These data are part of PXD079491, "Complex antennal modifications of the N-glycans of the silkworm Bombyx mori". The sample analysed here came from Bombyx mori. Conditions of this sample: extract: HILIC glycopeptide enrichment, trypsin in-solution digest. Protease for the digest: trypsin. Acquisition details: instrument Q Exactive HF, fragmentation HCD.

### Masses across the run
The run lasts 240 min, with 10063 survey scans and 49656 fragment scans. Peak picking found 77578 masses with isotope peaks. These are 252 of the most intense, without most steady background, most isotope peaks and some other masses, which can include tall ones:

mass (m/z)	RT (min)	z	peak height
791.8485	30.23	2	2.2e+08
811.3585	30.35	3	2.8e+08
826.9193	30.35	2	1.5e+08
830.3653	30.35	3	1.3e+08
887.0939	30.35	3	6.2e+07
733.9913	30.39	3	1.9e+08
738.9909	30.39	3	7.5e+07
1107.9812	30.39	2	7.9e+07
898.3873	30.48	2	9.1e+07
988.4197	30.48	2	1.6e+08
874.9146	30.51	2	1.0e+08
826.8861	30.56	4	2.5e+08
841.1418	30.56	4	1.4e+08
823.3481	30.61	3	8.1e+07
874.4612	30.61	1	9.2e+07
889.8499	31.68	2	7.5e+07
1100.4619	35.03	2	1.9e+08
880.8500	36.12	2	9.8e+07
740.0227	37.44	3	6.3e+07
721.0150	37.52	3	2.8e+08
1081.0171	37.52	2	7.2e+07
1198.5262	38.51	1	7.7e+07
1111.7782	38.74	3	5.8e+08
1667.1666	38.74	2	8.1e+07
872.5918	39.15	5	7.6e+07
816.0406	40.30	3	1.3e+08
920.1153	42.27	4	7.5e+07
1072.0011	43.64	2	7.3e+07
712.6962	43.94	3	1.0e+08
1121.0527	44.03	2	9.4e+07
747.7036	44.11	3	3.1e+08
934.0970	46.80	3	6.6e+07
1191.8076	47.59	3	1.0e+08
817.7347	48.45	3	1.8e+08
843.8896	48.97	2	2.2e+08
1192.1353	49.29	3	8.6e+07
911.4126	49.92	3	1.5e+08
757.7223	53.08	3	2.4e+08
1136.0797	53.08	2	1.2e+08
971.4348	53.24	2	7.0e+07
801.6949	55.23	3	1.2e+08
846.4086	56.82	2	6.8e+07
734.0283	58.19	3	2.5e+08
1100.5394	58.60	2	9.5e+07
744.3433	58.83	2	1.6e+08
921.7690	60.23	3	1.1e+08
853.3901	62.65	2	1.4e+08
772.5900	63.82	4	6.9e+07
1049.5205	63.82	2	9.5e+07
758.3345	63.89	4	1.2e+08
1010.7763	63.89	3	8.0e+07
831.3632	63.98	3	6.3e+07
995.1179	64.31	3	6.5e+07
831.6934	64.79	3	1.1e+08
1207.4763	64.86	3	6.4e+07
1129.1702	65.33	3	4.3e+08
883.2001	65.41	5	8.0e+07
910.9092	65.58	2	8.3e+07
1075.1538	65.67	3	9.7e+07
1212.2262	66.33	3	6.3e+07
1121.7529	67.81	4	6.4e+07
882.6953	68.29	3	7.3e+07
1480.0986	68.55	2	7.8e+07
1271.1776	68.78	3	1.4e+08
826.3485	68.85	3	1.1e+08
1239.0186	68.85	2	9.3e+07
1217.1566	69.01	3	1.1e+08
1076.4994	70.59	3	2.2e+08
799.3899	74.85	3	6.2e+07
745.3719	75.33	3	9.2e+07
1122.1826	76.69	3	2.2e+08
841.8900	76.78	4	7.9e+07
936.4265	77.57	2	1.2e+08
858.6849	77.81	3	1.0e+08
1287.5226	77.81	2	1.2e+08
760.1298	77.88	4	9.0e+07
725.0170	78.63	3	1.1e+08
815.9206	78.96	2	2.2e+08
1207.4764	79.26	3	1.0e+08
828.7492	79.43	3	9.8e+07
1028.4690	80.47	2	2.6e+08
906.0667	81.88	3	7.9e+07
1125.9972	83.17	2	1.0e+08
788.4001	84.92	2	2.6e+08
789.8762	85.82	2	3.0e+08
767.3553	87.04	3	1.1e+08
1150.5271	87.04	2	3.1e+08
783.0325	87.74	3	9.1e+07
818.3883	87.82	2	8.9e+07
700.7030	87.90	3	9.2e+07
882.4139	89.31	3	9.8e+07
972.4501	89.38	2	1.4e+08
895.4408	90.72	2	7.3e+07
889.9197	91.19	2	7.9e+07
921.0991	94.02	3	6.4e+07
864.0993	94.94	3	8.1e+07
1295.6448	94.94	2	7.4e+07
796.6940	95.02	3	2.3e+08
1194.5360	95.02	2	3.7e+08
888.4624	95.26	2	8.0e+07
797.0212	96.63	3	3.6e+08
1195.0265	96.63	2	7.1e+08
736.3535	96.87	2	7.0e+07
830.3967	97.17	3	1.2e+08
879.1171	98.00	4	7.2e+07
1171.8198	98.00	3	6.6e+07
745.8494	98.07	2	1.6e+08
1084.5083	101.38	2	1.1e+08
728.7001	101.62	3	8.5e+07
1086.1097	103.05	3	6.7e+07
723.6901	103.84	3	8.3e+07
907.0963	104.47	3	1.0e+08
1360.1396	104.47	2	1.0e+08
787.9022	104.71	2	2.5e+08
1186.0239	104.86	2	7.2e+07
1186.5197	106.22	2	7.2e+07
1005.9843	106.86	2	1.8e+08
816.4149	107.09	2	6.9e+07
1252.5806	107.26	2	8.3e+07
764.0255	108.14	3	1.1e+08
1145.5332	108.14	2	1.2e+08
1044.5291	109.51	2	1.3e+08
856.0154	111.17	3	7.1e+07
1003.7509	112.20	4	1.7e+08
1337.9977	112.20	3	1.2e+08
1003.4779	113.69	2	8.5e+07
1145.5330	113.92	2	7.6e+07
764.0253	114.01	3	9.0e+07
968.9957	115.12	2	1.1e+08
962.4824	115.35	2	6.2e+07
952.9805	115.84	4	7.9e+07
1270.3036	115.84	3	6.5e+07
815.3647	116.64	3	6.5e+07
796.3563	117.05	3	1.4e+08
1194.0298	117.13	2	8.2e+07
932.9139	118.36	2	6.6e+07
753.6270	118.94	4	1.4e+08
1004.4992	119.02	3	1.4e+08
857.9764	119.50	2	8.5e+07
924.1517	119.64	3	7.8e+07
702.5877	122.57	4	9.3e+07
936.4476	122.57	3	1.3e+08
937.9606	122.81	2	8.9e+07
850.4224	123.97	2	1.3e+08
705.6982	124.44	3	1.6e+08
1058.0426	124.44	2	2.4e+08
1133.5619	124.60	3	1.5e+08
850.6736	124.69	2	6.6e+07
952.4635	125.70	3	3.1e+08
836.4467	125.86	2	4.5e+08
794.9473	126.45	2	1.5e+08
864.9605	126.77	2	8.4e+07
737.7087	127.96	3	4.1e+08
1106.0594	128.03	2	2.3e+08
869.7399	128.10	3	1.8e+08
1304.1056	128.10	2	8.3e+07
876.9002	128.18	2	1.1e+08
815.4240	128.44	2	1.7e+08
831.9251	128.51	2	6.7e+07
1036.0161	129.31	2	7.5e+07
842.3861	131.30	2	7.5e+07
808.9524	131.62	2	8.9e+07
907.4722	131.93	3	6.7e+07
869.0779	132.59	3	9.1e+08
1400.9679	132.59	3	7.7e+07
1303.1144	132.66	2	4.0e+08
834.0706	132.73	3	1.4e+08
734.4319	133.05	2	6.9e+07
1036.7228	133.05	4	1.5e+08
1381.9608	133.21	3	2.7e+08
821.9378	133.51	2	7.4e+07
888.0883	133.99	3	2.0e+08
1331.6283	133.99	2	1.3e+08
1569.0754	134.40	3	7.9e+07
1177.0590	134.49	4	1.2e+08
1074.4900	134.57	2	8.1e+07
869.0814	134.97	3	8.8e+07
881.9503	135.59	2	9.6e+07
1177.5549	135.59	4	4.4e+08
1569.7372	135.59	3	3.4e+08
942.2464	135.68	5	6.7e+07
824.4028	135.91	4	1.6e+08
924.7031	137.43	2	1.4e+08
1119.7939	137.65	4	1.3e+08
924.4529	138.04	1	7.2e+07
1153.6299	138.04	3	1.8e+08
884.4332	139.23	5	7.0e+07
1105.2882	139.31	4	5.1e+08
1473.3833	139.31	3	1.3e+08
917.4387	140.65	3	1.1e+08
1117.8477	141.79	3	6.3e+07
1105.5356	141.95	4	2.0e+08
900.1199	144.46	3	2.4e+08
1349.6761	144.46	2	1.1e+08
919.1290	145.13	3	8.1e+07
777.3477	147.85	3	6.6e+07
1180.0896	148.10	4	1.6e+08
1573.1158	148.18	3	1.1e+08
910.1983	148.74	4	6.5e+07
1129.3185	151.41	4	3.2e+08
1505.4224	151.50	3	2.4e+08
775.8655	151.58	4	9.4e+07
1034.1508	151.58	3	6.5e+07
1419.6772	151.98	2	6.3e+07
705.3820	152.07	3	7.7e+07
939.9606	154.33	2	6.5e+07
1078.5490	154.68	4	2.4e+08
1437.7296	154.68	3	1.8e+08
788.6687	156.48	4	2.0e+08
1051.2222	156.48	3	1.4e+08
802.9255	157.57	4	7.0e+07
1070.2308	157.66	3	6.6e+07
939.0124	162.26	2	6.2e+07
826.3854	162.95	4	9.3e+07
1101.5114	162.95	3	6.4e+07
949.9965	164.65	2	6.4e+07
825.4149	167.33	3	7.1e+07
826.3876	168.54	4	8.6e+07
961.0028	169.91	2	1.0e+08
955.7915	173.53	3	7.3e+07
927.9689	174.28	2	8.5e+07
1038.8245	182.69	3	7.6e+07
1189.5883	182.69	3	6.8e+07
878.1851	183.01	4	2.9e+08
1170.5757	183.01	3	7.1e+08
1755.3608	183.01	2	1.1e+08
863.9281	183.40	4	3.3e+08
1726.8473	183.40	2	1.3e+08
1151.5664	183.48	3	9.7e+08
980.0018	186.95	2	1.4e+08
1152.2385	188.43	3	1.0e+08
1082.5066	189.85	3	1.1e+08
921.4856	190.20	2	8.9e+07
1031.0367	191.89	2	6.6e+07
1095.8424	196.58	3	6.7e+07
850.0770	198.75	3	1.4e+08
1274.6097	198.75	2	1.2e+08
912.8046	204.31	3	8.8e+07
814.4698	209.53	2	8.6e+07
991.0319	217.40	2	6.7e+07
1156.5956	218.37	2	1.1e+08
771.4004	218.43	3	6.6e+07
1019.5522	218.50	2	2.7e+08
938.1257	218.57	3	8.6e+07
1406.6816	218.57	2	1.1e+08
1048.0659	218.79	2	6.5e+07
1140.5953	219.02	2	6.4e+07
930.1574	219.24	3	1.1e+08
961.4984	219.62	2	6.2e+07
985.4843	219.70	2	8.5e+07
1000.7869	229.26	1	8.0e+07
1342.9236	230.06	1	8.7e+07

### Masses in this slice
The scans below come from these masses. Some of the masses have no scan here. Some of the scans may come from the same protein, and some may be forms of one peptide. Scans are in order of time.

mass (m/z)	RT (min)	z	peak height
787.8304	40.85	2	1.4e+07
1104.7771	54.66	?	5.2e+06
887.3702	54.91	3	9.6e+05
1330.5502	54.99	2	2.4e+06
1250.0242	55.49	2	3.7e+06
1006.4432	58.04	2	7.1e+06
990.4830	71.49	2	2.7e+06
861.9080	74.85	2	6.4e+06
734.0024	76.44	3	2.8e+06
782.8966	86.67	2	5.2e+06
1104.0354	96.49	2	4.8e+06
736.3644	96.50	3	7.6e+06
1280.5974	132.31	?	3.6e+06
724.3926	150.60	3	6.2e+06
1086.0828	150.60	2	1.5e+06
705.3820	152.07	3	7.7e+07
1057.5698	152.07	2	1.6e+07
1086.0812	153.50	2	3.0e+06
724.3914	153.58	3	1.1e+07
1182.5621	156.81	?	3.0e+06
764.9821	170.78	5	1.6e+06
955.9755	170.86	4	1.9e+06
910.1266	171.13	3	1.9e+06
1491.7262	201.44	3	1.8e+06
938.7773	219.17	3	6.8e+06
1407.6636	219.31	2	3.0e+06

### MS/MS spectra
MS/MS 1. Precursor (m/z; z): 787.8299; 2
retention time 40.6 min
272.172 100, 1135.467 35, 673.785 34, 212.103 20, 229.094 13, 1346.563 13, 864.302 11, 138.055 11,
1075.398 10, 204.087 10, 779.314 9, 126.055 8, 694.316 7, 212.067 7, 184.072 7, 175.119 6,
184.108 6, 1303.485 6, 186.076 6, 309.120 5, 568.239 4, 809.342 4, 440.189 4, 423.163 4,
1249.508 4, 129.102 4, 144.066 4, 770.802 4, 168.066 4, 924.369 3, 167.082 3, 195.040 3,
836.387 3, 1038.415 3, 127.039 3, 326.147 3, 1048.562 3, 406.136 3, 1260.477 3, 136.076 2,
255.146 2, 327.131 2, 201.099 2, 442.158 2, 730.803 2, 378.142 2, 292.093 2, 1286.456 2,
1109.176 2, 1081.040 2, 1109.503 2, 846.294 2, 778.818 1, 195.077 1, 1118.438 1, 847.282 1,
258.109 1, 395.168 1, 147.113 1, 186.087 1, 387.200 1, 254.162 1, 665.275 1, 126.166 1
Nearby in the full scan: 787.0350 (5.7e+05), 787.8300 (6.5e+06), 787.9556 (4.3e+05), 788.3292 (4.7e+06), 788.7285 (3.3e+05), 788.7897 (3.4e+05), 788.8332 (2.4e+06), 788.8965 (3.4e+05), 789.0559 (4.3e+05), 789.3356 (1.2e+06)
Candidate: NNPNPNDDGSYDPR
Match confidence: very strong, 99%
Fragment matches:
mz,ion
136.076,Imm-Y
175.119,y1+
184.108,int. NP-CO
201.099,a2+
212.067,b2-NH3+
212.103,int. NP
229.094,b2+
254.162,y2-H2O+
255.146,y2-NH3+
272.172,y2+
309.120,b3-NH3+
326.147,b3+
327.131,int. PND
387.200,y3+
423.163,b4-NH3+
440.189,b4+
442.158,int. PNDD
568.239,y10++
665.275,y12-NH3++
673.785,y12++
694.316,y6+
730.803,y13++
778.818,p-H2O++
779.314,p-NH3++
809.342,y7+
924.369,y8+
1038.415,y9+
1118.438,y10-NH3+
1135.467,y10+
1249.508,y11+
1286.456,b12-NH3+
1303.485,b12+
1346.563,y12+

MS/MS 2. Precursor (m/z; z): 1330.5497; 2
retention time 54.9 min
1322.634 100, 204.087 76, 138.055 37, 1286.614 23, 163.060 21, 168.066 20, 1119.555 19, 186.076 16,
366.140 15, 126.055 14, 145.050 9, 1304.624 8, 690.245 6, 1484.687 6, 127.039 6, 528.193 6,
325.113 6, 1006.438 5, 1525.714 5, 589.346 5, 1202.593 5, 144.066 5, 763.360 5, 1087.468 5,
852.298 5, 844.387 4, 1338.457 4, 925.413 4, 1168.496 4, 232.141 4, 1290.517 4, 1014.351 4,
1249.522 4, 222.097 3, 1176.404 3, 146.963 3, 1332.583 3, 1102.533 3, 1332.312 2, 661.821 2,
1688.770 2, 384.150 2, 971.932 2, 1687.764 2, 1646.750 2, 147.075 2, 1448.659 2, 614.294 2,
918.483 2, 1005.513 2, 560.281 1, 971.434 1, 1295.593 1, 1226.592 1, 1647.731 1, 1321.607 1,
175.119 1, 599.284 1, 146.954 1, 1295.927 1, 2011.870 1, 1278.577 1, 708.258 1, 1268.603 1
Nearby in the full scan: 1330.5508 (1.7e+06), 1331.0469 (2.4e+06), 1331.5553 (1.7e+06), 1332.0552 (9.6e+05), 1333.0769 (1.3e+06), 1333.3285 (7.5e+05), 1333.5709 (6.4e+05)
Candidate: N(HexNAc2Hex7)SSNQPFIGR
Match confidence: strong, 90%
Fragment matches:
mz,ion
138.055,oxonium HexNAc fragment
144.066,oxonium HexNAc fragment
168.066,oxonium HexNAc-2H2O
175.119,y1+
186.076,oxonium HexNAc-H2O
204.087,oxonium HexNAc
232.141,y2+
366.140,oxonium HexHexNAc
528.193,oxonium Hex2HexNAc
560.281,Y0++
589.346,y5+
661.821,Y1++
763.360,Y2++
844.387,Y3++
918.483,y8+
925.413,Y4++
1005.513,y9+
1006.438,Y5++
1119.555,Y0+
1322.634,Y1+
1525.714,Y2+
1687.764,Y3+
1688.770,Y3+ M+1
2011.870,Y5+

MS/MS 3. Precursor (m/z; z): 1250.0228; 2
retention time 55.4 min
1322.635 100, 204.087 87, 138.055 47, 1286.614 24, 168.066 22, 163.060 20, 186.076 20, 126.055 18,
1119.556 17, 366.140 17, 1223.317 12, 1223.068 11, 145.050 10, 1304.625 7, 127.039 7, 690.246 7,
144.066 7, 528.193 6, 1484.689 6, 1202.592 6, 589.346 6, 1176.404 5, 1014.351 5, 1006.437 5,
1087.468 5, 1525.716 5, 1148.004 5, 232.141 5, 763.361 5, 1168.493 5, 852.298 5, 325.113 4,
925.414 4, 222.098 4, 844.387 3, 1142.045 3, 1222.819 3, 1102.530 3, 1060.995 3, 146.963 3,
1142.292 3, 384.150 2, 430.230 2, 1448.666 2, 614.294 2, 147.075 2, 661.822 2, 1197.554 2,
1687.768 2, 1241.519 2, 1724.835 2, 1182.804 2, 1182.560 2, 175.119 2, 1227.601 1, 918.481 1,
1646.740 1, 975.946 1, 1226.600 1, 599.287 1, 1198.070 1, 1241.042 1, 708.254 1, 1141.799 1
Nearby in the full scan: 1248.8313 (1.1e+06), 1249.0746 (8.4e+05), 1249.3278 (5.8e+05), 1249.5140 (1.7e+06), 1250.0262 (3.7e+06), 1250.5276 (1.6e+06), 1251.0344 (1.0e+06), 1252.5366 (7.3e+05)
Candidate: N(HexNAc2Hex6)SSNQPFIGR via the M+1 peak
Match confidence: strong, 90%
Fragment matches:
mz,ion
138.055,oxonium HexNAc fragment
144.066,oxonium HexNAc fragment
168.066,oxonium HexNAc-2H2O
175.119,y1+
186.076,oxonium HexNAc-H2O
204.087,oxonium HexNAc
232.141,y2+
366.140,oxonium HexHexNAc
528.193,oxonium Hex2HexNAc
589.346,y5+
661.822,Y1++
763.361,Y2++
844.387,Y3++
918.481,y8+
925.414,Y4++
1006.437,Y5++
1119.556,Y0+
1322.635,Y1+
1525.716,Y2+
1687.768,Y3+

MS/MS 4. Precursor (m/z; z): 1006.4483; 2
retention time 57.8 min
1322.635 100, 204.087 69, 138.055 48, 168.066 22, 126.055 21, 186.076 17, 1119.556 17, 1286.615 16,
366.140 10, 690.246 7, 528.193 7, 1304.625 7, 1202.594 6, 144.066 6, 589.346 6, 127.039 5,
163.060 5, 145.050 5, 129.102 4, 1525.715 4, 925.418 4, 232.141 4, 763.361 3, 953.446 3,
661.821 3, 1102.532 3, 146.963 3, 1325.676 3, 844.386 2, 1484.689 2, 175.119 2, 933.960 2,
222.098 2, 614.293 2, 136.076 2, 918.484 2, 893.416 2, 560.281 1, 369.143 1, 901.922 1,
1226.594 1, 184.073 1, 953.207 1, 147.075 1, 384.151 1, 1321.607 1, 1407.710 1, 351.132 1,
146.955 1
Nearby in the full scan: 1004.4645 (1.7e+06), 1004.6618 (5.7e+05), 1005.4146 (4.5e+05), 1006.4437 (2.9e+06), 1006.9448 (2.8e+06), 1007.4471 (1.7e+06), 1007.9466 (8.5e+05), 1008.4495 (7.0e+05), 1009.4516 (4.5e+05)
Candidate: NSSNQPFIGR, glycosylated (about 892 Da of glycan, composition uncertain)
Match confidence: strong, 90%
Fragment matches:
mz,ion
138.055,oxonium HexNAc fragment
144.066,oxonium HexNAc fragment
168.066,oxonium HexNAc-2H2O
175.119,y1+
184.073,b2-H2O+
186.076,oxonium HexNAc-H2O
204.087,oxonium HexNAc
232.141,y2+
366.140,oxonium HexHexNAc
528.193,oxonium Hex2HexNAc
560.281,Y0++
589.346,y5+
661.821,Y1++
763.361,Y2++
844.386,Y3++
918.484,y8+
925.418,Y4++
1119.556,Y0+
1322.635,Y1+
1525.715,Y2+

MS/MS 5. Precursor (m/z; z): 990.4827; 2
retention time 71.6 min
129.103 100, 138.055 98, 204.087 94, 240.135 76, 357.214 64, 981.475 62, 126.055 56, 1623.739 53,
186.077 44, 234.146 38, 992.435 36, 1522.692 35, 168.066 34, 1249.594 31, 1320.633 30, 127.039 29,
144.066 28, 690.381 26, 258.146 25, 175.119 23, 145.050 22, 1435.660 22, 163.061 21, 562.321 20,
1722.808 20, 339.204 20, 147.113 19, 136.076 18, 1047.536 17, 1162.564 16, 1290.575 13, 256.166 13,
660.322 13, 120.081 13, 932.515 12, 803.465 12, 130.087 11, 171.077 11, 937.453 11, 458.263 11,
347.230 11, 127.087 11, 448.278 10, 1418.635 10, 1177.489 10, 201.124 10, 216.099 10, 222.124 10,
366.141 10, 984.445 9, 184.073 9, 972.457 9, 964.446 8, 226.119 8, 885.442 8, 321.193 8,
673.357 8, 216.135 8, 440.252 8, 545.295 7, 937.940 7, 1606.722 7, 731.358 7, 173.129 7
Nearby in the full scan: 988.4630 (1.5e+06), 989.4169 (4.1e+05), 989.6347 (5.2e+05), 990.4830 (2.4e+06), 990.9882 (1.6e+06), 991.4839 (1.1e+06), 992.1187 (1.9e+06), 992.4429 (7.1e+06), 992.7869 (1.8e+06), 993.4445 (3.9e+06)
Candidate: EKVTSDASDDEIQNTISK
Match confidence: very strong, 99%
Fragment matches:
mz,ion
129.103,y1-H2O+
130.087,y1-NH3+
147.113,y1+
173.129,int. VT-CO
201.124,int. VT
216.099,int. NT
216.135,y2-H2O+
234.146,y2+
240.135,b2-H2O+
258.146,b2+
339.204,b3-H2O+
347.230,y3+
357.214,b3+
440.252,b4-H2O+
448.278,y4+
458.263,b4+
545.295,b5+
562.321,y5+
660.322,b6+
673.357,y6-NH3+
690.381,y6+
731.358,b7+
803.465,y7+
932.515,y8+
981.475,p-H2O++
1047.536,y9+
1162.564,y10+
1177.489,b11+
1249.594,y11+
1290.575,b12+
1320.633,y12+
1418.635,b13+
1435.660,y13+
1522.692,y14+
1606.722,y15-NH3+
1623.739,y15+
1722.808,y16+

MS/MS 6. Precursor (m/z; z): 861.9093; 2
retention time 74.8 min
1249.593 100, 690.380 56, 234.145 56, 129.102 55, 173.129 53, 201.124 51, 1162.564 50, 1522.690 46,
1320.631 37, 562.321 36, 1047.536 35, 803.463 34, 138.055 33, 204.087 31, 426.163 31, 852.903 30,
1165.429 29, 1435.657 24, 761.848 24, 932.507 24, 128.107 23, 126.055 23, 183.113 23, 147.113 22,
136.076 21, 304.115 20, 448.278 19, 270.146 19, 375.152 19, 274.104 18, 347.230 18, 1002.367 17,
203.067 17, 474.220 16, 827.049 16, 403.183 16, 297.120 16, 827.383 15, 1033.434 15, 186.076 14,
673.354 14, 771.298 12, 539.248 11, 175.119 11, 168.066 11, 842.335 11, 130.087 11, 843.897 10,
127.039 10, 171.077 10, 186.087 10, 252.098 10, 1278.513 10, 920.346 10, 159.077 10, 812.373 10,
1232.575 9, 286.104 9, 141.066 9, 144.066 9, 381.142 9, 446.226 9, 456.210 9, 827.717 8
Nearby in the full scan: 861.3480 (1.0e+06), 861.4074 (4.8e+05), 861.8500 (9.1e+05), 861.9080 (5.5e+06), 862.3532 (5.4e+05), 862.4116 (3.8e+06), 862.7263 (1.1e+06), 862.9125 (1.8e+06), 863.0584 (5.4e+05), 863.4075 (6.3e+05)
Against scan 5, this peptide measures about 257.15 Da lighter. Shared peaks include scan 5's y7+, y8+, y9+, y10+, y11+, y12+, y13+ and y14+. Moved by the same mass: scan 5's b6+ to 403.183 (b4+ here), b7+ to 474.220 (b5+ here), b11+ to 920.346 (b9+ here), b12+ to 1033.434 (b10+ here).
Candidate: VTSDASDDEIQNTISK
Match confidence: very strong, 99%
Fragment matches:
mz,ion
129.102,y1-H2O+
130.087,y1-NH3+
141.066,int. AS-H2O
147.113,y1+
159.077,int. AS
173.129,a2+
183.113,b2-H2O+
201.124,b2+
203.067,int. SD
234.145,y2+
270.146,b3-H2O+
274.104,int. SDA
286.104,int. TSD-H2O
304.115,int. TSD
347.230,y3+
375.152,int. TSDA
403.183,b4+
446.226,a5+
448.278,y4+
456.210,b5-H2O+
474.220,b5+
562.321,y5+
673.354,y6-NH3+
690.380,y6+
761.848,y14++
803.463,y7+
812.373,y15++
852.903,p-H2O++
920.346,b9+
932.507,y8+
1033.434,b10+
1047.536,y9+
1162.564,y10+
1232.575,y11-NH3+
1249.593,y11+
1320.631,y12+
1435.657,y13+
1522.690,y14+

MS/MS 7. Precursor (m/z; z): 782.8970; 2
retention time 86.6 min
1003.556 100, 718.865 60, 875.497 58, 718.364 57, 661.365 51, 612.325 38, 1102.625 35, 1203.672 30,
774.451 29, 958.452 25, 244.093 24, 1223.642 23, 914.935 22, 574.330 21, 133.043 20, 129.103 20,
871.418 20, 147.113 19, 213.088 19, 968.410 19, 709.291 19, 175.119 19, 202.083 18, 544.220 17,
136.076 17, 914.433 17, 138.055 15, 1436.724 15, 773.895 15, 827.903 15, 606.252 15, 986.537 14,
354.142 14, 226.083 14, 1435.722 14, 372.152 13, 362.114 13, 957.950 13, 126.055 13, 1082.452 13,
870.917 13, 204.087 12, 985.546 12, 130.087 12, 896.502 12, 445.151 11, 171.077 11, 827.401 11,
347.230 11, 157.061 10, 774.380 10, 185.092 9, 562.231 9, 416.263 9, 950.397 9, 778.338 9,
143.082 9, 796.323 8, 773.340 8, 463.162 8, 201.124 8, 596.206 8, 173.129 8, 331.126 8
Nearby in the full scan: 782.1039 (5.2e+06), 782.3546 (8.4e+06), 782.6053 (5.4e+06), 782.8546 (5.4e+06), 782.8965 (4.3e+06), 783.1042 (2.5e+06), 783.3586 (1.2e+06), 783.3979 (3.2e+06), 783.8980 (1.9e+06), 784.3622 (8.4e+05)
Candidate: SNC(cam)TVQTLSGTGALR
Match confidence: very strong, 99%
Fragment matches:
mz,ion
133.043,Imm-C(cam)
175.119,y1+
202.083,b2+
362.114,b3+
416.263,y4+
445.151,b4-H2O+
463.162,b4+
544.220,b5-H2O+
562.231,b5+
574.330,y6+
661.365,y7+
773.895,p-H2O++
774.380,p-NH3++
774.451,y8+
875.497,y9+
985.546,y10-H2O+
986.537,y10-NH3+
1003.556,y10+
1102.625,y11+
1203.672,y12+
Probable co-eluting peptide: GGDGDHGISTANESSSSMPDPTEGHQNISLK [z=4] - y1+ 147.113, y3+ 347.230, b7+ 596.206, b8+ 709.291, b9+ 796.323, y8+ 896.502, b11+ 968.410, b12+ 1082.452, y11+ 1223.642, y13+ 1435.722

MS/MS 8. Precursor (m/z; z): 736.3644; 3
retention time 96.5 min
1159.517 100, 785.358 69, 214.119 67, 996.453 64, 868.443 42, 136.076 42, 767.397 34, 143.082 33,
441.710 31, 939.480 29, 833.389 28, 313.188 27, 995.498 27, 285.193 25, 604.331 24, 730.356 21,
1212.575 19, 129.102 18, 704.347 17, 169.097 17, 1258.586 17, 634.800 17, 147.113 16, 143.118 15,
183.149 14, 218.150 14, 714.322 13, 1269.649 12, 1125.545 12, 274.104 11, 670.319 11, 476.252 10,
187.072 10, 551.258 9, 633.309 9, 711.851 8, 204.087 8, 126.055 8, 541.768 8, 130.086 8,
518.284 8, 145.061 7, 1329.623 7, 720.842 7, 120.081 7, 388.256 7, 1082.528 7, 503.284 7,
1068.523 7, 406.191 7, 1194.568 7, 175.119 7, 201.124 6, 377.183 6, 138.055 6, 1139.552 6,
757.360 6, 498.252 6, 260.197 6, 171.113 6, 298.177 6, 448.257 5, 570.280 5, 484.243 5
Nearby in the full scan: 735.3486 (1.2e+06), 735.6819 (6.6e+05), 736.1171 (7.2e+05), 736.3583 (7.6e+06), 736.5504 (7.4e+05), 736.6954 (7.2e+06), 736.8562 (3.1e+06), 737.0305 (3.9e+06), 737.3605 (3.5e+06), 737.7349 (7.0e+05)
Candidate: GLNHEYAPISGEATYTDAVAK
Match confidence: very strong, 99%
Fragment matches:
mz,ion
129.102,y1-H2O+
130.086,y1-NH3+
136.076,Imm-Y
143.118,a2+
145.061,int. SG
147.113,y1+
169.097,int. AP
171.113,b2+
187.072,int. GE
201.124,y2-NH3+
218.150,y2+
274.104,int. SGE
298.177,int. PIS
388.256,y4+
441.710,b8++
484.243,int. PISGE
498.252,b9++
503.284,y5+
541.768,b10++
551.258,b5+
570.280,b11++
604.331,y6+
634.800,b12++
670.319,b13++
714.322,b6+
720.842,b14++
730.356,p-H2O+++
757.360,a7+
767.397,y7+
785.358,b7+
868.443,y8+
939.480,y9+
995.498,b9+
1068.523,y10+
1082.528,b10+
1125.545,y11+
1139.552,b11+
1194.568,y12-H2O+
1212.575,y12+
Probable co-eluting peptide: AAAVYYEADEELK [z=2] - b2+ 143.082, b3+ 214.119, y2+ 260.197, b4+ 313.188, b5+ 476.252, y4+ 518.284, y5+ 633.309, y6+ 704.347, y7+ 833.389, y8+ 996.453, y9+ 1159.517, y10+ 1258.586, y11+ 1329.623

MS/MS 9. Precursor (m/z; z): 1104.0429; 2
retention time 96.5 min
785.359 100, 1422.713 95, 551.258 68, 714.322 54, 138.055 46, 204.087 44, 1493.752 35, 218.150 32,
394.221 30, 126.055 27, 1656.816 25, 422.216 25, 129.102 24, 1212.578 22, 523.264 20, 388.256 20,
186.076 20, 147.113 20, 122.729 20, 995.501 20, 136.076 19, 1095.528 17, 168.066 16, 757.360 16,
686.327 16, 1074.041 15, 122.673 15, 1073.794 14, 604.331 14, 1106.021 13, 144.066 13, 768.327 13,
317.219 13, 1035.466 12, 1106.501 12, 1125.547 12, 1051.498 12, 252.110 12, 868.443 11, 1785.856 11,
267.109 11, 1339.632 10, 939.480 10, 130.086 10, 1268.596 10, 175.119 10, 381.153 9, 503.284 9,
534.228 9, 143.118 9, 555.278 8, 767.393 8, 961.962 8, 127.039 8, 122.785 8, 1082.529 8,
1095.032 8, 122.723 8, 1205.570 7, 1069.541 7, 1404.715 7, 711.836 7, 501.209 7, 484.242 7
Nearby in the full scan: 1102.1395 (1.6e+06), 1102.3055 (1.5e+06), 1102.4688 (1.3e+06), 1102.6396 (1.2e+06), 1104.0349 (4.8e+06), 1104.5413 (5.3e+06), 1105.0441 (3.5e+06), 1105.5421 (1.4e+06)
Same neutral mass as scan 8, in a different charge state and at about the same time. The peaks in common include scan 8's y4+, y5+, y6+, y7+, y8+, y9+, y11+ and y12+.
Candidate: GLNHEYAPISGEATYTDAVAK
Match confidence: very strong, 99%
Fragment matches:
mz,ion
129.102,y1-H2O+
130.086,y1-NH3+
136.076,Imm-Y
143.118,a2+
147.113,y1+
218.150,y2+
252.110,int. NH
267.109,int. HE
317.219,y3+
381.153,int. NHE
388.256,y4+
394.221,a4+
422.216,b4+
484.242,int. PISGE
501.209,int. HEYA
503.284,y5+
523.264,a5+
534.228,b5-NH3+
551.258,b5+
555.278,int. PISGEA
604.331,y6+
686.327,a6+
711.836,b14-H2O++
714.322,b6+
757.360,a7+
767.393,y7+
768.327,b7-NH3+
785.359,b7+
868.443,y8+
939.480,y9+
961.962,y18++
995.501,b9+
1051.498,y10-NH3+
1082.529,b10+
1095.032,p-H2O++
1095.528,p-NH3++
1125.547,y11+
1212.578,y12+
1268.596,b12+
1339.632,b13+
1404.715,y14-H2O+
1422.713,y14+
1493.752,y15+
1656.816,y16+
1785.856,y17+

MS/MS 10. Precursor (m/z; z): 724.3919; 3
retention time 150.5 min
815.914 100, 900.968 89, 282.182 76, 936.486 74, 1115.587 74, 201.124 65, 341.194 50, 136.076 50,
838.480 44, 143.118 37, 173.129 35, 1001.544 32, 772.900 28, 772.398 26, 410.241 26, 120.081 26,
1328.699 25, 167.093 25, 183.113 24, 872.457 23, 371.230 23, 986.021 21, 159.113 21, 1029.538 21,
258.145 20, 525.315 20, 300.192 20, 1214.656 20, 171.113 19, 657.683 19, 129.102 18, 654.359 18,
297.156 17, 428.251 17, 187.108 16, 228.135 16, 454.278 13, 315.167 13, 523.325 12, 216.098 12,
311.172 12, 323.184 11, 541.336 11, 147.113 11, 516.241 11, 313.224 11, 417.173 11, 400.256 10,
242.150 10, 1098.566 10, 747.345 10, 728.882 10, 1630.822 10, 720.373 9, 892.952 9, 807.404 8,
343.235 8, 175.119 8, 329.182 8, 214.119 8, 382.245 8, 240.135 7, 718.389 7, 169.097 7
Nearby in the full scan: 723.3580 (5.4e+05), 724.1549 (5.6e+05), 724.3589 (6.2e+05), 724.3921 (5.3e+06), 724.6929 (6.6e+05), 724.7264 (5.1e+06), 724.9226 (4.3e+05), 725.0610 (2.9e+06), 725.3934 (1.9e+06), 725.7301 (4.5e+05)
Candidate: ISVAGISSQNVNYIAEAIH(cam)K
Match confidence: strong, 90%
Fragment matches:
mz,ion
129.102,y1-H2O+
136.076,Imm-Y
143.118,int. VA-CO
147.113,y1+
159.113,int. SV-CO
169.097,int. SV-H2O
171.113,int. VA
173.129,a2+
183.113,b2-H2O+
187.108,int. SV
201.124,b2+
214.119,int. NV
216.098,int. SQ
228.135,int. VAG
240.135,int. SVA-H2O
242.150,int. AGI
258.145,int. SVA
282.182,b3-H2O+
300.192,b3+
315.167,int. SVAG
323.184,y2-H2O+
329.182,int. AGIS
341.194,y2+
343.235,a4+
371.230,b4+
400.256,a5+
410.241,b5-H2O+
417.173,int. SSQN
428.251,b5+
454.278,y3+
523.325,b6-H2O+
525.315,y4+
541.336,b6+
654.359,y5+
657.683,y18+++
718.389,p-H2O+++
720.373,y12-NH3++
728.882,y12++
772.398,y13++
772.900,y13++ M+1
807.404,y14-NH3++
815.914,y14++
838.480,y7+
872.457,y15++
900.968,y16++
936.486,y17++
986.021,y18++
1001.544,y8+
1029.538,y19++
1098.566,y9-NH3+
1115.587,y9+
1214.656,y10+
1328.699,y11+
1630.822,y14+

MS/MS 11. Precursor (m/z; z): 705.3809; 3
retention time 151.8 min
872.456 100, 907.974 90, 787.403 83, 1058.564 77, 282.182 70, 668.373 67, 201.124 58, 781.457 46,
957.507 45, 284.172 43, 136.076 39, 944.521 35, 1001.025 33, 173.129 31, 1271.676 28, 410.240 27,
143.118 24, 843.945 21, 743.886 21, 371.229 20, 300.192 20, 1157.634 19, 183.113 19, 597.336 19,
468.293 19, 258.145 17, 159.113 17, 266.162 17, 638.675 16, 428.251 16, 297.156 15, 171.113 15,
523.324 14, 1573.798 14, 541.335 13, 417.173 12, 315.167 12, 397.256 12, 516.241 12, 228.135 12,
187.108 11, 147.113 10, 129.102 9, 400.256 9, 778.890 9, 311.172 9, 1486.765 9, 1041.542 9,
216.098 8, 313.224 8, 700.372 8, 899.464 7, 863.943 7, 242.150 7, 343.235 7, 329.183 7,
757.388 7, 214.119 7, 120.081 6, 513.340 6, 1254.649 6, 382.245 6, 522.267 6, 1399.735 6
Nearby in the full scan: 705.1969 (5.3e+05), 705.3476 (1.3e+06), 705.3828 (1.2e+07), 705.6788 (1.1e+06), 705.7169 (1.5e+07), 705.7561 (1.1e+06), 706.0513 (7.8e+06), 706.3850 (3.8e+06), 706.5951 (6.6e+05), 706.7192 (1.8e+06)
Compared with scan 10, this peptide measures about 57.03 Da lighter. The peaks in common include that scan's b2+, b3+, b4+, b5+, b6+ and y1+. Shifted by that mass: scan 10's y4+ to 468.293, y5+ to 597.336, y7+ to 781.457, y8+ to 944.521, y9+ to 1058.564.
Candidate: ISVAGISSQNVNYIAEAIHK
Match confidence: very strong, 99%
Fragment matches:
mz,ion
129.102,y1-H2O+
136.076,Imm-Y
143.118,int. VA-CO
147.113,y1+
159.113,int. SV-CO
171.113,int. VA
173.129,a2+
183.113,b2-H2O+
187.108,int. SV
201.124,b2+
214.119,int. NV
216.098,int. SQ
228.135,int. VAG
242.150,int. AGI
258.145,int. SVA
266.162,y2-H2O+
282.182,b3-H2O+
284.172,y2+
300.192,b3+
315.167,int. SVAG
329.183,int. AGIS
343.235,a4+
371.229,b4+
397.256,y3+
400.256,a5+
410.240,b5-H2O+
417.173,int. SSQN
428.251,b5+
468.293,y4+
513.340,a6+
523.324,b6-H2O+
541.335,b6+
597.336,y5+
638.675,y18+++
668.373,y6+
700.372,y12++
743.886,y13++
778.890,y14-NH3++
781.457,y7+
787.403,y14++
843.945,y15++
863.943,y16-NH3++
872.456,y16++
899.464,y17-NH3++
907.974,y17++
944.521,y8+
957.507,b10+
1001.025,y19++
1041.542,y9-NH3+
1058.564,y9+
1157.634,y10+
1254.649,y11-NH3+
1271.676,y11+
1399.735,y12+
1486.765,y13+
1573.798,y14+

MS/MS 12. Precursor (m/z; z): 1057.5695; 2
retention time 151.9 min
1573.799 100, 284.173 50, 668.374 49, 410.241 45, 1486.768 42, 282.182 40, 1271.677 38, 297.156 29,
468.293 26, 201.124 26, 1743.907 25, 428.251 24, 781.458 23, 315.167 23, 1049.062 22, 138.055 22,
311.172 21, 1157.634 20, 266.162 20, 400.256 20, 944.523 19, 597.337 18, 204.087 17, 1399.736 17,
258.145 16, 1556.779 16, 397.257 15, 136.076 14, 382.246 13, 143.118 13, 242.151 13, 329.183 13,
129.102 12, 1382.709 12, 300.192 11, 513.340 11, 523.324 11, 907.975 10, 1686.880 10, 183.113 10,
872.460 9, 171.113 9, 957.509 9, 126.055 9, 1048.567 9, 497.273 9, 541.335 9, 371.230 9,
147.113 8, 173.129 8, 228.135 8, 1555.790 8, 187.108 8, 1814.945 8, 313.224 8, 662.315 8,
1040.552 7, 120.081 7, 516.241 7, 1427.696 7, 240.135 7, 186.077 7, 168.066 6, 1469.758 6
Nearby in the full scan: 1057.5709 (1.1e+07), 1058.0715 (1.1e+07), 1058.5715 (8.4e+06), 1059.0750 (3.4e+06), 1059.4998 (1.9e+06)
The same neutral mass as scan 11, in a different charge state and at about the same time. The peaks in common include that scan's y8+, y10+, y11+, y12+, y13+, y14+, y16++ and y17++.
Candidate: ISVAGISSQNVNYIAEAIHK
Match confidence: very strong, 99%
Fragment matches:
mz,ion
129.102,y1-H2O+
136.076,Imm-Y
143.118,int. VA-CO
147.113,y1+
171.113,int. VA
173.129,a2+
183.113,b2-H2O+
187.108,int. SV
201.124,b2+
228.135,int. VAG
240.135,int. SVA-H2O
242.151,int. AGI
258.145,int. SVA
266.162,y2-H2O+
282.182,b3-H2O+
284.173,y2+
300.192,b3+
315.167,int. SVAG
329.183,int. AGIS
371.230,b4+
397.257,y3+
400.256,a5+
410.241,b5-H2O+
428.251,b5+
468.293,y4+
513.340,a6+
523.324,b6-H2O+
541.335,b6+
597.337,y5+
668.374,y6+
781.458,y7+
872.460,y16++
907.975,y17++
944.523,y8+
957.509,b10+
1040.552,y9-H2O+
1048.567,p-H2O++
1049.062,p-NH3++
1157.634,y10+
1271.677,y11+
1382.709,y12-NH3+
1399.736,y12+
1486.768,y13+
1555.790,y14-H2O+
1556.779,y14-NH3+
1573.799,y14+
1686.880,y15+
1743.907,y16+
1814.945,y17+

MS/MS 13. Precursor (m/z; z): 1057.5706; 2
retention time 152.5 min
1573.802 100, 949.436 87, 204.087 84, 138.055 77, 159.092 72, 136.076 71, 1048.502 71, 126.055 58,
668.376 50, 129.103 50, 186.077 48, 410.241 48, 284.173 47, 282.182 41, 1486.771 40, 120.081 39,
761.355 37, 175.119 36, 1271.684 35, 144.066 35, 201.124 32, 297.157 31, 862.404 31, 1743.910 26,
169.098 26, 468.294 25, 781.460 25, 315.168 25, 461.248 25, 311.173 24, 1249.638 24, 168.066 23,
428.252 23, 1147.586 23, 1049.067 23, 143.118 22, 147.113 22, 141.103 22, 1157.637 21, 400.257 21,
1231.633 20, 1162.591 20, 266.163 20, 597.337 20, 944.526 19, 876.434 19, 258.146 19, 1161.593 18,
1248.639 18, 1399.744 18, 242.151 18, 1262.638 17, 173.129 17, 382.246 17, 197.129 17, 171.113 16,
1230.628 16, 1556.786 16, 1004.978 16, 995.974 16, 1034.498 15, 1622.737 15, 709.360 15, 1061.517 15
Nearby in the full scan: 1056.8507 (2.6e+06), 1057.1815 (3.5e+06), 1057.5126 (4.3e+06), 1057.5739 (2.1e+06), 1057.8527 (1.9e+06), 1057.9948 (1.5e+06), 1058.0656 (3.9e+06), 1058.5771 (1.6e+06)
Same precursor as scan 12. Recurring here: scan 12's y7+, y8+, y10+, y11+, y12+, y13+, y14+ and y16+.
Candidate: ISVAGISSQNVNYIAEAIHK
Match confidence: very strong, 99%
Fragment matches:
mz,ion
129.103,y1-H2O+
136.076,Imm-Y
147.113,y1+
173.129,a2+
201.124,b2+
242.151,int. AGI
258.146,int. SVA
266.163,y2-H2O+
282.182,b3-H2O+
284.173,y2+
315.168,int. SVAG
400.257,a5+
410.241,b5-H2O+
428.252,b5+
468.294,y4+
597.337,y5+
668.376,y6+
781.460,y7+
944.526,y8+
1157.637,y10+
1271.684,y11+
1399.744,y12+
1486.771,y13+
1556.786,y14-NH3+
1573.802,y14+
1743.910,y16+
Probable co-eluting peptide: NAHPQSQITGLTWIDDETIVSTGQDANTR [z=3] - y1+ 175.119, y4+ 461.248, y7+ 761.355, y8+ 862.404, b8+ 876.434, y9+ 949.436, y10+ 1048.502, b11+ 1147.586, y11+ 1161.593, b12+ 1248.639, y12+ 1262.638

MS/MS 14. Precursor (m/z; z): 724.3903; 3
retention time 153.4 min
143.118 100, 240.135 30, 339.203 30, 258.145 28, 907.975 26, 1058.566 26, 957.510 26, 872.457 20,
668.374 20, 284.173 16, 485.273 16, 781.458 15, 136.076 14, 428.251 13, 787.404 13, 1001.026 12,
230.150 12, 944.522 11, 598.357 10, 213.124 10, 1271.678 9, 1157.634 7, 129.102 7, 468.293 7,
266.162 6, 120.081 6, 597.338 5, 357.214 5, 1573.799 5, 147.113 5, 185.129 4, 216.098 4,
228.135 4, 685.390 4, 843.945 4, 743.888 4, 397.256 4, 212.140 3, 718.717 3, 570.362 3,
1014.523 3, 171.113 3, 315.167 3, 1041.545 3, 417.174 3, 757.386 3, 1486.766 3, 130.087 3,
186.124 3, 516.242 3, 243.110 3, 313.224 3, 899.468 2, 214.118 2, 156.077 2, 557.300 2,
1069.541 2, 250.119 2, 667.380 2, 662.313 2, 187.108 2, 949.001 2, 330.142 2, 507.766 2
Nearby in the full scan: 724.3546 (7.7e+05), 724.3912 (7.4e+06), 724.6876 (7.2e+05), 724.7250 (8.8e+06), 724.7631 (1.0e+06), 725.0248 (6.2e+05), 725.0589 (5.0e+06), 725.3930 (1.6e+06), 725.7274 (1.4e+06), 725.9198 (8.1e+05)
Compared with scan 13, the neutral mass is about 57.02 Da heavier. The peaks in common include that scan's y5+, y6+, y7+, y8+, y10+, y11+, y13+ and y14+. Moved by the same mass: that scan's b2+ to 258.145, b5+ to 485.273.
Candidate: (cam)-ISVAGISSQNVNYIAEAIHK
Match confidence: strong, 85%
Fragment matches:
mz,ion
129.102,y1-H2O+
130.087,y1-NH3+
136.076,Imm-Y
143.118,a1+
147.113,y1+
171.113,b1+
185.129,int. IA
186.124,int. NV-CO
187.108,int. SV
214.118,int. NV
216.098,int. SQ
228.135,int. VAG
230.150,a2+
240.135,b2-H2O+
243.110,int. QN
258.145,b2+
266.162,y2-H2O+
284.173,y2+
315.167,int. SVAG
330.142,int. SQN
339.203,b3-H2O+
357.214,b3+
397.256,y3+
417.174,int. SSQN
428.251,b4+
468.293,y4+
485.273,b5+
570.362,a6+
597.338,y5+
598.357,b6+
667.380,b7-H2O+
668.374,y6+
685.390,b7+
718.717,p-NH3+++
743.888,y13++
781.458,y7+
787.404,y14++
843.945,y15++
872.457,y16++
899.468,y17-NH3++
907.975,y17++
944.522,y8+
949.001,y18-NH3++
957.510,y18++
1001.026,y19++
1014.523,b10+
1041.545,y9-NH3+
1058.566,y9+
1157.634,y10+
1271.678,y11+
1486.766,y13+
1573.799,y14+

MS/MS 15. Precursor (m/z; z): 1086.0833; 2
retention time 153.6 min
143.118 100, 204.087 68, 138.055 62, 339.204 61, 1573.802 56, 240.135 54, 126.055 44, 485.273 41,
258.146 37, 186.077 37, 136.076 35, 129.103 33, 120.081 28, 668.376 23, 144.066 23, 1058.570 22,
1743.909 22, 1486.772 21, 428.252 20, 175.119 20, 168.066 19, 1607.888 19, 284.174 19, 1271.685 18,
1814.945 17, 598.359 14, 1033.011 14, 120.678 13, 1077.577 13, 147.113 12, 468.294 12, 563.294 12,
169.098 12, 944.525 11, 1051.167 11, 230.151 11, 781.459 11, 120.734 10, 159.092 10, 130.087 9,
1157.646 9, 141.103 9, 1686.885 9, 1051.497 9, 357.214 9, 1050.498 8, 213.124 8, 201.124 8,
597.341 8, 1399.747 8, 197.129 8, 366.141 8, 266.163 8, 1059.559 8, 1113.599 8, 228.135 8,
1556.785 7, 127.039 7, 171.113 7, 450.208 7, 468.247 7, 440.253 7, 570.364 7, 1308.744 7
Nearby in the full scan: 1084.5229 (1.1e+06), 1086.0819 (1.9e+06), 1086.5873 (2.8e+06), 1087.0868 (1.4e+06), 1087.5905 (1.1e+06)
Same neutral mass as scan 14, in a different charge state and at about the same time. Shared peaks include that scan's y6+, y7+, y8+, y9+, y10+, y11+, y13+ and y14+.
Candidate: (cam)-ISVAGISSQNVNYIAEAIHK
Match confidence: strong, 85%
Fragment matches:
mz,ion
129.103,y1-H2O+
130.087,y1-NH3+
136.076,Imm-Y
143.118,a1+
147.113,y1+
171.113,b1+
201.124,int. IS
228.135,int. VAG
230.151,a2+
240.135,b2-H2O+
258.146,b2+
266.163,y2-H2O+
284.174,y2+
339.204,b3-H2O+
357.214,b3+
428.252,b4+
468.294,y4+
485.273,b5+
570.364,a6+
597.341,y5+
598.359,b6+
668.376,y6+
781.459,y7+
944.525,y8+
1058.570,y9+
1077.577,p-NH3++
1113.599,b11+
1157.646,y10+
1271.685,y11+
1399.747,y12+
1486.772,y13+
1573.802,y14+
1686.885,y15+
1743.909,y16+
1814.945,y17+

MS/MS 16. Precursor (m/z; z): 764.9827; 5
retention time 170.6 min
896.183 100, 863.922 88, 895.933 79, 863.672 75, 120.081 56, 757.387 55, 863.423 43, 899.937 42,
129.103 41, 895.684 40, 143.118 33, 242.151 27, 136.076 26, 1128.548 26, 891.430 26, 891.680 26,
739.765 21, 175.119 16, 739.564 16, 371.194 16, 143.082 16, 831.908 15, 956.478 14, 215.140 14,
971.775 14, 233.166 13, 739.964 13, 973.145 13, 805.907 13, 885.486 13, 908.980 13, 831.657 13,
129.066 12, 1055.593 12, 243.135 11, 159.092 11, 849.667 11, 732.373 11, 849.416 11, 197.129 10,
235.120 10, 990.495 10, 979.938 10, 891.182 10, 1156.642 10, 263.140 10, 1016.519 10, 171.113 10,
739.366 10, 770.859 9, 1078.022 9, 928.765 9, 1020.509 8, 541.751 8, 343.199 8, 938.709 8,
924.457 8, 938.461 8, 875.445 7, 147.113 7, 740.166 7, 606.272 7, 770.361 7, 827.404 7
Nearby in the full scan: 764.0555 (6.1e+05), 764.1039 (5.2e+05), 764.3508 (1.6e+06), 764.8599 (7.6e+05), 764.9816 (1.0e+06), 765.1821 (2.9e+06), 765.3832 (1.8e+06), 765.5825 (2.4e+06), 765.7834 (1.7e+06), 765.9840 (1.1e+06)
Candidate: AGIEGAGNPHPWQHITDQIGMFC(cam)FTGLKPEQVER
Match confidence: strong, 90%
Fragment matches:
mz,ion
120.081,Imm-F
129.066,b2+
159.092,Imm-W
175.119,y1+
242.151,b3+
343.199,a4+
371.194,b4+
732.373,y12++
739.366,y32^5
739.564,y32^5 M+1
739.765,y32^5 M+2
739.964,y32^5 M+3
757.387,y6+
805.907,y13++
885.486,y7+
891.430,b17++
899.937,y15++
956.478,y16++
973.145,y24+++
1020.509,y17++
1055.593,y9+
1078.022,y18++
1128.548,y19++
1156.642,y10+

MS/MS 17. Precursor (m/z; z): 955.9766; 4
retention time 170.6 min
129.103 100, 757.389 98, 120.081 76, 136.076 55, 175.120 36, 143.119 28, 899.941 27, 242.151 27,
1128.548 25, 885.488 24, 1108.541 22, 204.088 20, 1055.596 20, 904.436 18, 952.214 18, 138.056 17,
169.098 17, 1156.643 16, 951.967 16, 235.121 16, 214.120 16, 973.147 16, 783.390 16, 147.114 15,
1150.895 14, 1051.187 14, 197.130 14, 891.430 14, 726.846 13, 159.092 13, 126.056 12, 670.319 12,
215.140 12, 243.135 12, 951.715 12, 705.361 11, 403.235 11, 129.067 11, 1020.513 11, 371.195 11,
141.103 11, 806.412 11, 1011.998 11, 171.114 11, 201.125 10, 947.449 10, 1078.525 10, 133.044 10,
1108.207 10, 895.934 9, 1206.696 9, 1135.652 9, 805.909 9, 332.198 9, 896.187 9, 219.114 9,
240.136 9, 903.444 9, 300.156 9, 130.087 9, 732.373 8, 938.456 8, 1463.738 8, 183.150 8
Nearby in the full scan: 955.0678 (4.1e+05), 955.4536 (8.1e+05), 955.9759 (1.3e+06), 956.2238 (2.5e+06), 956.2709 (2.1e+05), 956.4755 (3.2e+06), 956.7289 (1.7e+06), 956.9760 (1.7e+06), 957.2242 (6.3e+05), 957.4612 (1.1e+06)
The same neutral mass as scan 16, at another charge and at about the same time. The peaks in common include that scan's y9+, y10+, y12++, y13++, y15++, y17++, y19++ and y24+++.
Candidate: AGIEGAGNPHPWQHITDQIGMFC(cam)FTGLKPEQVER
Match confidence: very strong, 99%
Fragment matches:
mz,ion
120.081,Imm-F
129.067,b2+
133.044,Imm-C(cam)
143.119,int. GI-CO
159.092,Imm-W
171.114,int. GI
175.120,y1+
197.130,int. IT-H2O
215.140,int. IT
235.121,int. PH
242.151,b3+
243.135,int. IE
300.156,int. GIE
371.195,b4+
403.235,y3+
670.319,b8+
726.846,b14++
732.373,y12++
757.389,y6+
783.390,b15++
805.909,y13++
806.412,y13++ M+1
885.488,y7+
891.430,b17++
899.941,y15++
904.436,b10+
951.715,p-NH3++++
951.967,p-NH3++++ M+1
952.214,p-NH3++++ M+2
973.147,y24+++
1011.998,b19++
1020.513,y17++
1051.187,y26+++
1055.596,y9+
1108.207,y28+++
1108.541,y28+++ M+1
1128.548,y19++
1150.895,y30+++
1156.643,y10+
1463.738,y12+

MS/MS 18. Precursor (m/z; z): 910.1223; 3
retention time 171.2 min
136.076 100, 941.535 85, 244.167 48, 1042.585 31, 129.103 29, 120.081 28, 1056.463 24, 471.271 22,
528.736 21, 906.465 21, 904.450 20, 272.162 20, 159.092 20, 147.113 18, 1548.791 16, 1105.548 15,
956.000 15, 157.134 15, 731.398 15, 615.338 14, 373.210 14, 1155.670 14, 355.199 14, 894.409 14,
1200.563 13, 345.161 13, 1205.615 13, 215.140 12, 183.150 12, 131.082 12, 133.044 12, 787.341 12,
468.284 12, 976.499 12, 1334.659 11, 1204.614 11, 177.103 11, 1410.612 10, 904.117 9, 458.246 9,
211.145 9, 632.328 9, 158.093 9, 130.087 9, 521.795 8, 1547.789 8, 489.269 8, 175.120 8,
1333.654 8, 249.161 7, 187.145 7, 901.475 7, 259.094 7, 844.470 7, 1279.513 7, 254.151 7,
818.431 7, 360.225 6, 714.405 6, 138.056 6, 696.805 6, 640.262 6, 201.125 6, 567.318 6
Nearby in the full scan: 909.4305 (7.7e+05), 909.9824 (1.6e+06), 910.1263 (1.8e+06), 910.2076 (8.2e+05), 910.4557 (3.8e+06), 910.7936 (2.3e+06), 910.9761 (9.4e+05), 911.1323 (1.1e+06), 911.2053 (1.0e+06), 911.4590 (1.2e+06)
Candidate: EEWTKYEEDSLYLTPIVEQVEK
Match confidence: strong, 90%
Fragment matches:
mz,ion
129.103,y1-H2O+
130.087,y1-NH3+
136.076,Imm-Y
147.113,y1+
159.092,Imm-W
183.150,int. PI-CO
187.145,int. LT-CO
201.125,int. SL
211.145,int. PI
215.140,int. LT
259.094,b2+
471.271,y8++
521.795,y9++
567.318,int. PIVEQ
632.328,y5+
640.262,b10-H2O++
696.805,b11-H2O++
731.398,y6+
787.341,b12++
894.409,b14++
904.117,p-H2O+++
904.450,p-NH3+++
941.535,y8+
1042.585,y9+
1155.670,y10+
1279.513,b10-H2O+
1410.612,b11+

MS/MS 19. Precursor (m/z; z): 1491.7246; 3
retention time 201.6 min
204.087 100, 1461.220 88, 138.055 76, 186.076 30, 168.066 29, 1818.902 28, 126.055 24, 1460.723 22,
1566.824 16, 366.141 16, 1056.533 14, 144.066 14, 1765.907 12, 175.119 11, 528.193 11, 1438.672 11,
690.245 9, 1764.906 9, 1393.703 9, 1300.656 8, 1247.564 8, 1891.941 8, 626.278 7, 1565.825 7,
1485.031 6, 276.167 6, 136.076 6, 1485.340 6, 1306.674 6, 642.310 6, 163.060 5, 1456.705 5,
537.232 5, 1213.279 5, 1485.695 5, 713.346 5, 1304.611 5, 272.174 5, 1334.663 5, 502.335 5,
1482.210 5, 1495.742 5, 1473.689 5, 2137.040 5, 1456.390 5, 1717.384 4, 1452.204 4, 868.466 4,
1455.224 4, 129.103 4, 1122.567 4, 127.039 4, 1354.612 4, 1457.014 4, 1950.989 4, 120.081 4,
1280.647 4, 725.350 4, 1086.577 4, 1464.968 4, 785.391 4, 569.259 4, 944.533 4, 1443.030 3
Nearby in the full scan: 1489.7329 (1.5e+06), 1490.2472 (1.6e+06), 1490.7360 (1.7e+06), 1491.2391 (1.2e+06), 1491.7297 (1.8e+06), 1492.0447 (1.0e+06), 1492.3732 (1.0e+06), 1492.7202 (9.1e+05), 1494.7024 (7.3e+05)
Candidate: LLHNLNYGMPFPIDQDLYVSPTFQDLLNR carrying about 1038 Da of N-glycan of unsettled composition, taking the precursor as the M+1 isotope peak
Match confidence: strong, 90%
Fragment matches:
mz,ion
120.081,Imm-F
136.076,Imm-Y
138.055,oxonium HexNAc fragment
144.066,oxonium HexNAc fragment
168.066,oxonium HexNAc-2H2O
175.119,y1+
186.076,oxonium HexNAc-H2O
204.087,oxonium HexNAc
366.141,oxonium HexHexNAc
528.193,oxonium Hex2HexNAc
569.259,int. PIDQD
642.310,b11-NH3++
868.466,b7+
1056.533,b9+
1122.567,b19++
1280.647,Y2+++
1300.656,b11+
1334.663,Y3+++
1393.703,b24-H2O++
1565.825,y13+
1717.384,Y0++
1818.902,Y1++
1891.941,Y1+Fuc++

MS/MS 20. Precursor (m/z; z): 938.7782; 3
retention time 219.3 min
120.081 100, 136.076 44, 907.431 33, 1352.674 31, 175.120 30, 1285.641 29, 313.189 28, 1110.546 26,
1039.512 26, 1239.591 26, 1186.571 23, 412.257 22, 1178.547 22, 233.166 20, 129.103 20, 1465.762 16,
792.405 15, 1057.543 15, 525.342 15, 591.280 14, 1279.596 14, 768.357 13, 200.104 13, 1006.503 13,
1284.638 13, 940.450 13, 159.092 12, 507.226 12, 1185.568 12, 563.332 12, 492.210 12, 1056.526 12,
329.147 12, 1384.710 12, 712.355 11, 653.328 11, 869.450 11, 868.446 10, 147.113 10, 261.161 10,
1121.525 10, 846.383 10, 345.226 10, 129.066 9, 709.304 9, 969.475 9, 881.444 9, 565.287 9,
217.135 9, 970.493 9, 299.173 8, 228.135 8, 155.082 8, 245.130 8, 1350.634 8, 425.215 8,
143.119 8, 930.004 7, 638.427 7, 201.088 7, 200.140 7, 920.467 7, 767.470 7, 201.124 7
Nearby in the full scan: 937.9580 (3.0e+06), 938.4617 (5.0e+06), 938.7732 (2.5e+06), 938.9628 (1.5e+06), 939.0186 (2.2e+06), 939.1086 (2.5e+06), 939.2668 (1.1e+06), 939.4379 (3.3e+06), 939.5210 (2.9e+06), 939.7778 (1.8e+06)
Candidate: LFPFFDMAYQGFATGDVDNDAFAVR
Match confidence: strong, 90%
Fragment matches:
mz,ion
120.081,Imm-F
136.076,Imm-Y
175.120,y1+
233.166,a2+
261.161,b2+
345.226,y3+
507.226,int. PFFD
563.332,y5+
709.304,int. PFFDMA
792.405,y7+
907.431,y8+
1006.503,y9+
1121.525,y10+
1178.547,y11+
1279.596,y12+
1350.634,y13+
Probable co-eluting peptide: AGAEYVVESTGVFTTTDK [z=2] - b2+ 129.066, y1+ 147.113, b3+ 200.104, b4+ 329.147, b5+ 492.210, y5+ 565.287, b6+ 591.280, y6+ 712.355, y8+ 868.446, y10+ 1056.526, y11+ 1185.568, y12+ 1284.638

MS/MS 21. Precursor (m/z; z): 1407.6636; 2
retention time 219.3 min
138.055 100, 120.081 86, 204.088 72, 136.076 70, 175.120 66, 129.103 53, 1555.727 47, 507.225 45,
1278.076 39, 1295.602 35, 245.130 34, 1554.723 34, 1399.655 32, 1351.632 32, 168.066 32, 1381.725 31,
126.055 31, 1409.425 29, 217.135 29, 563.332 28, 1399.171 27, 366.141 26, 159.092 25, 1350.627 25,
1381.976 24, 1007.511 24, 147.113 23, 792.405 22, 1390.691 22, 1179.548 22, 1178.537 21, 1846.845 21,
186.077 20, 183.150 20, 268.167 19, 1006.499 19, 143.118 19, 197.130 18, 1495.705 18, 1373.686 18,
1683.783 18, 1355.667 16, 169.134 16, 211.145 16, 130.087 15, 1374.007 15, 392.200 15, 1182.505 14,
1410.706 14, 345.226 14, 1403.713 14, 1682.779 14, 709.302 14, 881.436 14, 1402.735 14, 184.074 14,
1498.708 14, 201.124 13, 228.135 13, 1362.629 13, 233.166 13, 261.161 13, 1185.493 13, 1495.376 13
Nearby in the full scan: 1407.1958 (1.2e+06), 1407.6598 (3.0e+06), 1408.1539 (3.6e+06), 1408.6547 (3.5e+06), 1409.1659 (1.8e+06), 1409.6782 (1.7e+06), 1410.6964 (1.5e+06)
Same neutral mass as scan 20, in a different charge state and at about the same time. The peaks in common include that scan's b2+, y1+, y3+, y5+, y7+, y9+ and y13+.
Candidate: LFPFFDMAYQGFATGDVDNDAFAVR
Match confidence: strong, 90%
Fragment matches:
mz,ion
120.081,Imm-F
136.076,Imm-Y
175.120,y1+
233.166,a2+
261.161,b2+
345.226,y3+
392.200,int. FPF
507.225,int. PFFD
563.332,y5+
709.302,int. PFFDMA
792.405,y7+
1006.499,y9+
1350.627,y13+
1351.632,y13+ M+1
1554.723,y15+
1555.727,y15+ M+1
1682.779,y16+
1683.783,y16+ M+1

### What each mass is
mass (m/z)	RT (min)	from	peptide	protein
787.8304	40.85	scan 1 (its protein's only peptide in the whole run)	NNPNPNDDGSYDPR	PCP (rests on one peptide)
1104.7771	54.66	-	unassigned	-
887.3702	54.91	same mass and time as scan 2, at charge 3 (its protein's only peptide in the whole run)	N(HexNAc2Hex7)SSNQPFIGR	Uncharacterized protein (A0A8R2C9N6) (rests on one peptide)
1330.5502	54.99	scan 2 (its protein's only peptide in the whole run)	N(HexNAc2Hex7)SSNQPFIGR	Uncharacterized protein (A0A8R2C9N6) (rests on one peptide)
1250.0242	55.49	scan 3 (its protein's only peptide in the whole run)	N(HexNAc2Hex6)SSNQPFIGR via the M+1 peak	Uncharacterized protein (A0A8R2C9N6) (rests on one peptide)
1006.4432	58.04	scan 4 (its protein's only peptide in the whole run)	NSSNQPFIGR plus an N-glycan near 892 Da; its composition is open	Uncharacterized protein (A0A8R2C9N6) (rests on one peptide)
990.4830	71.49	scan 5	EKVTSDASDDEIQNTISK	Bleomycin hydrolase (A0A8R2M3A8)
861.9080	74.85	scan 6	VTSDASDDEIQNTISK	Bleomycin hydrolase (A0A8R2M3A8)
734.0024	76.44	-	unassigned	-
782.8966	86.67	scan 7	SNC(cam)TVQTLSGTGALR	Aspartate aminotransferase (Q1HQC7)
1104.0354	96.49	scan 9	GLNHEYAPISGEATYTDAVAK	Aspartate aminotransferase (Q1HQC7)
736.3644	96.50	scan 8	GLNHEYAPISGEATYTDAVAK	Aspartate aminotransferase (Q1HQC7)
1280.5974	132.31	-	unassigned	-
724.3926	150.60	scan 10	ISVAGISSQNVNYIAEAIH(cam)K	Aspartate aminotransferase (Q1HQC7)
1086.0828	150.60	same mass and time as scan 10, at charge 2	ISVAGISSQNVNYIAEAIH(cam)K	Aspartate aminotransferase (Q1HQC7)
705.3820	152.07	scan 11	ISVAGISSQNVNYIAEAIHK	Aspartate aminotransferase (Q1HQC7)
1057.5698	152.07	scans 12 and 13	ISVAGISSQNVNYIAEAIHK	Aspartate aminotransferase (Q1HQC7)
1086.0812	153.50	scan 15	(cam)-ISVAGISSQNVNYIAEAIHK	Aspartate aminotransferase (Q1HQC7)
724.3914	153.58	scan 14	(cam)-ISVAGISSQNVNYIAEAIHK	Aspartate aminotransferase (Q1HQC7)
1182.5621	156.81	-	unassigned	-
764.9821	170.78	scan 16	AGIEGAGNPHPWQHITDQIGMFC(cam)FTGLKPEQVER	Aspartate aminotransferase (Q1HQC7)
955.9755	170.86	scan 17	AGIEGAGNPHPWQHITDQIGMFC(cam)FTGLKPEQVER	Aspartate aminotransferase (Q1HQC7)
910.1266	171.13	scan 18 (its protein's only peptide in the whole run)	EEWTKYEEDSLYLTPIVEQVEK	uccr (rests on one peptide)
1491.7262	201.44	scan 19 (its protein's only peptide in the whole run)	LLHNLNYGMPFPIDQDLYVSPTFQDLLNR, glycosylated (about 1038 Da of glycan, composition uncertain), taking the precursor as the M+1 isotope peak	N-sulfoglucosamine sulfohydrolase (A0A8R2AMQ8) (rests on one peptide)
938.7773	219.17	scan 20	LFPFFDMAYQGFATGDVDNDAFAVR	Aspartate aminotransferase (Q1HQC7)
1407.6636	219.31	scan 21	LFPFFDMAYQGFATGDVDNDAFAVR	Aspartate aminotransferase (Q1HQC7)

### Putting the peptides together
- Scans 5 and 6: 2 peptides of Bleomycin hydrolase (A0A8R2M3A8). These scans cover residues 215-232 of its 481 residues.
- Scans 7, 8, 9, 10, 11, 12, 13, 14, 15, 16, 17, 20 and 21: 5 peptides of Aspartate aminotransferase (732869, Q1HQC7). These scans cover residues 92-112, 126-140, 239-263, 361-394 and 409-428 of its 431 residues.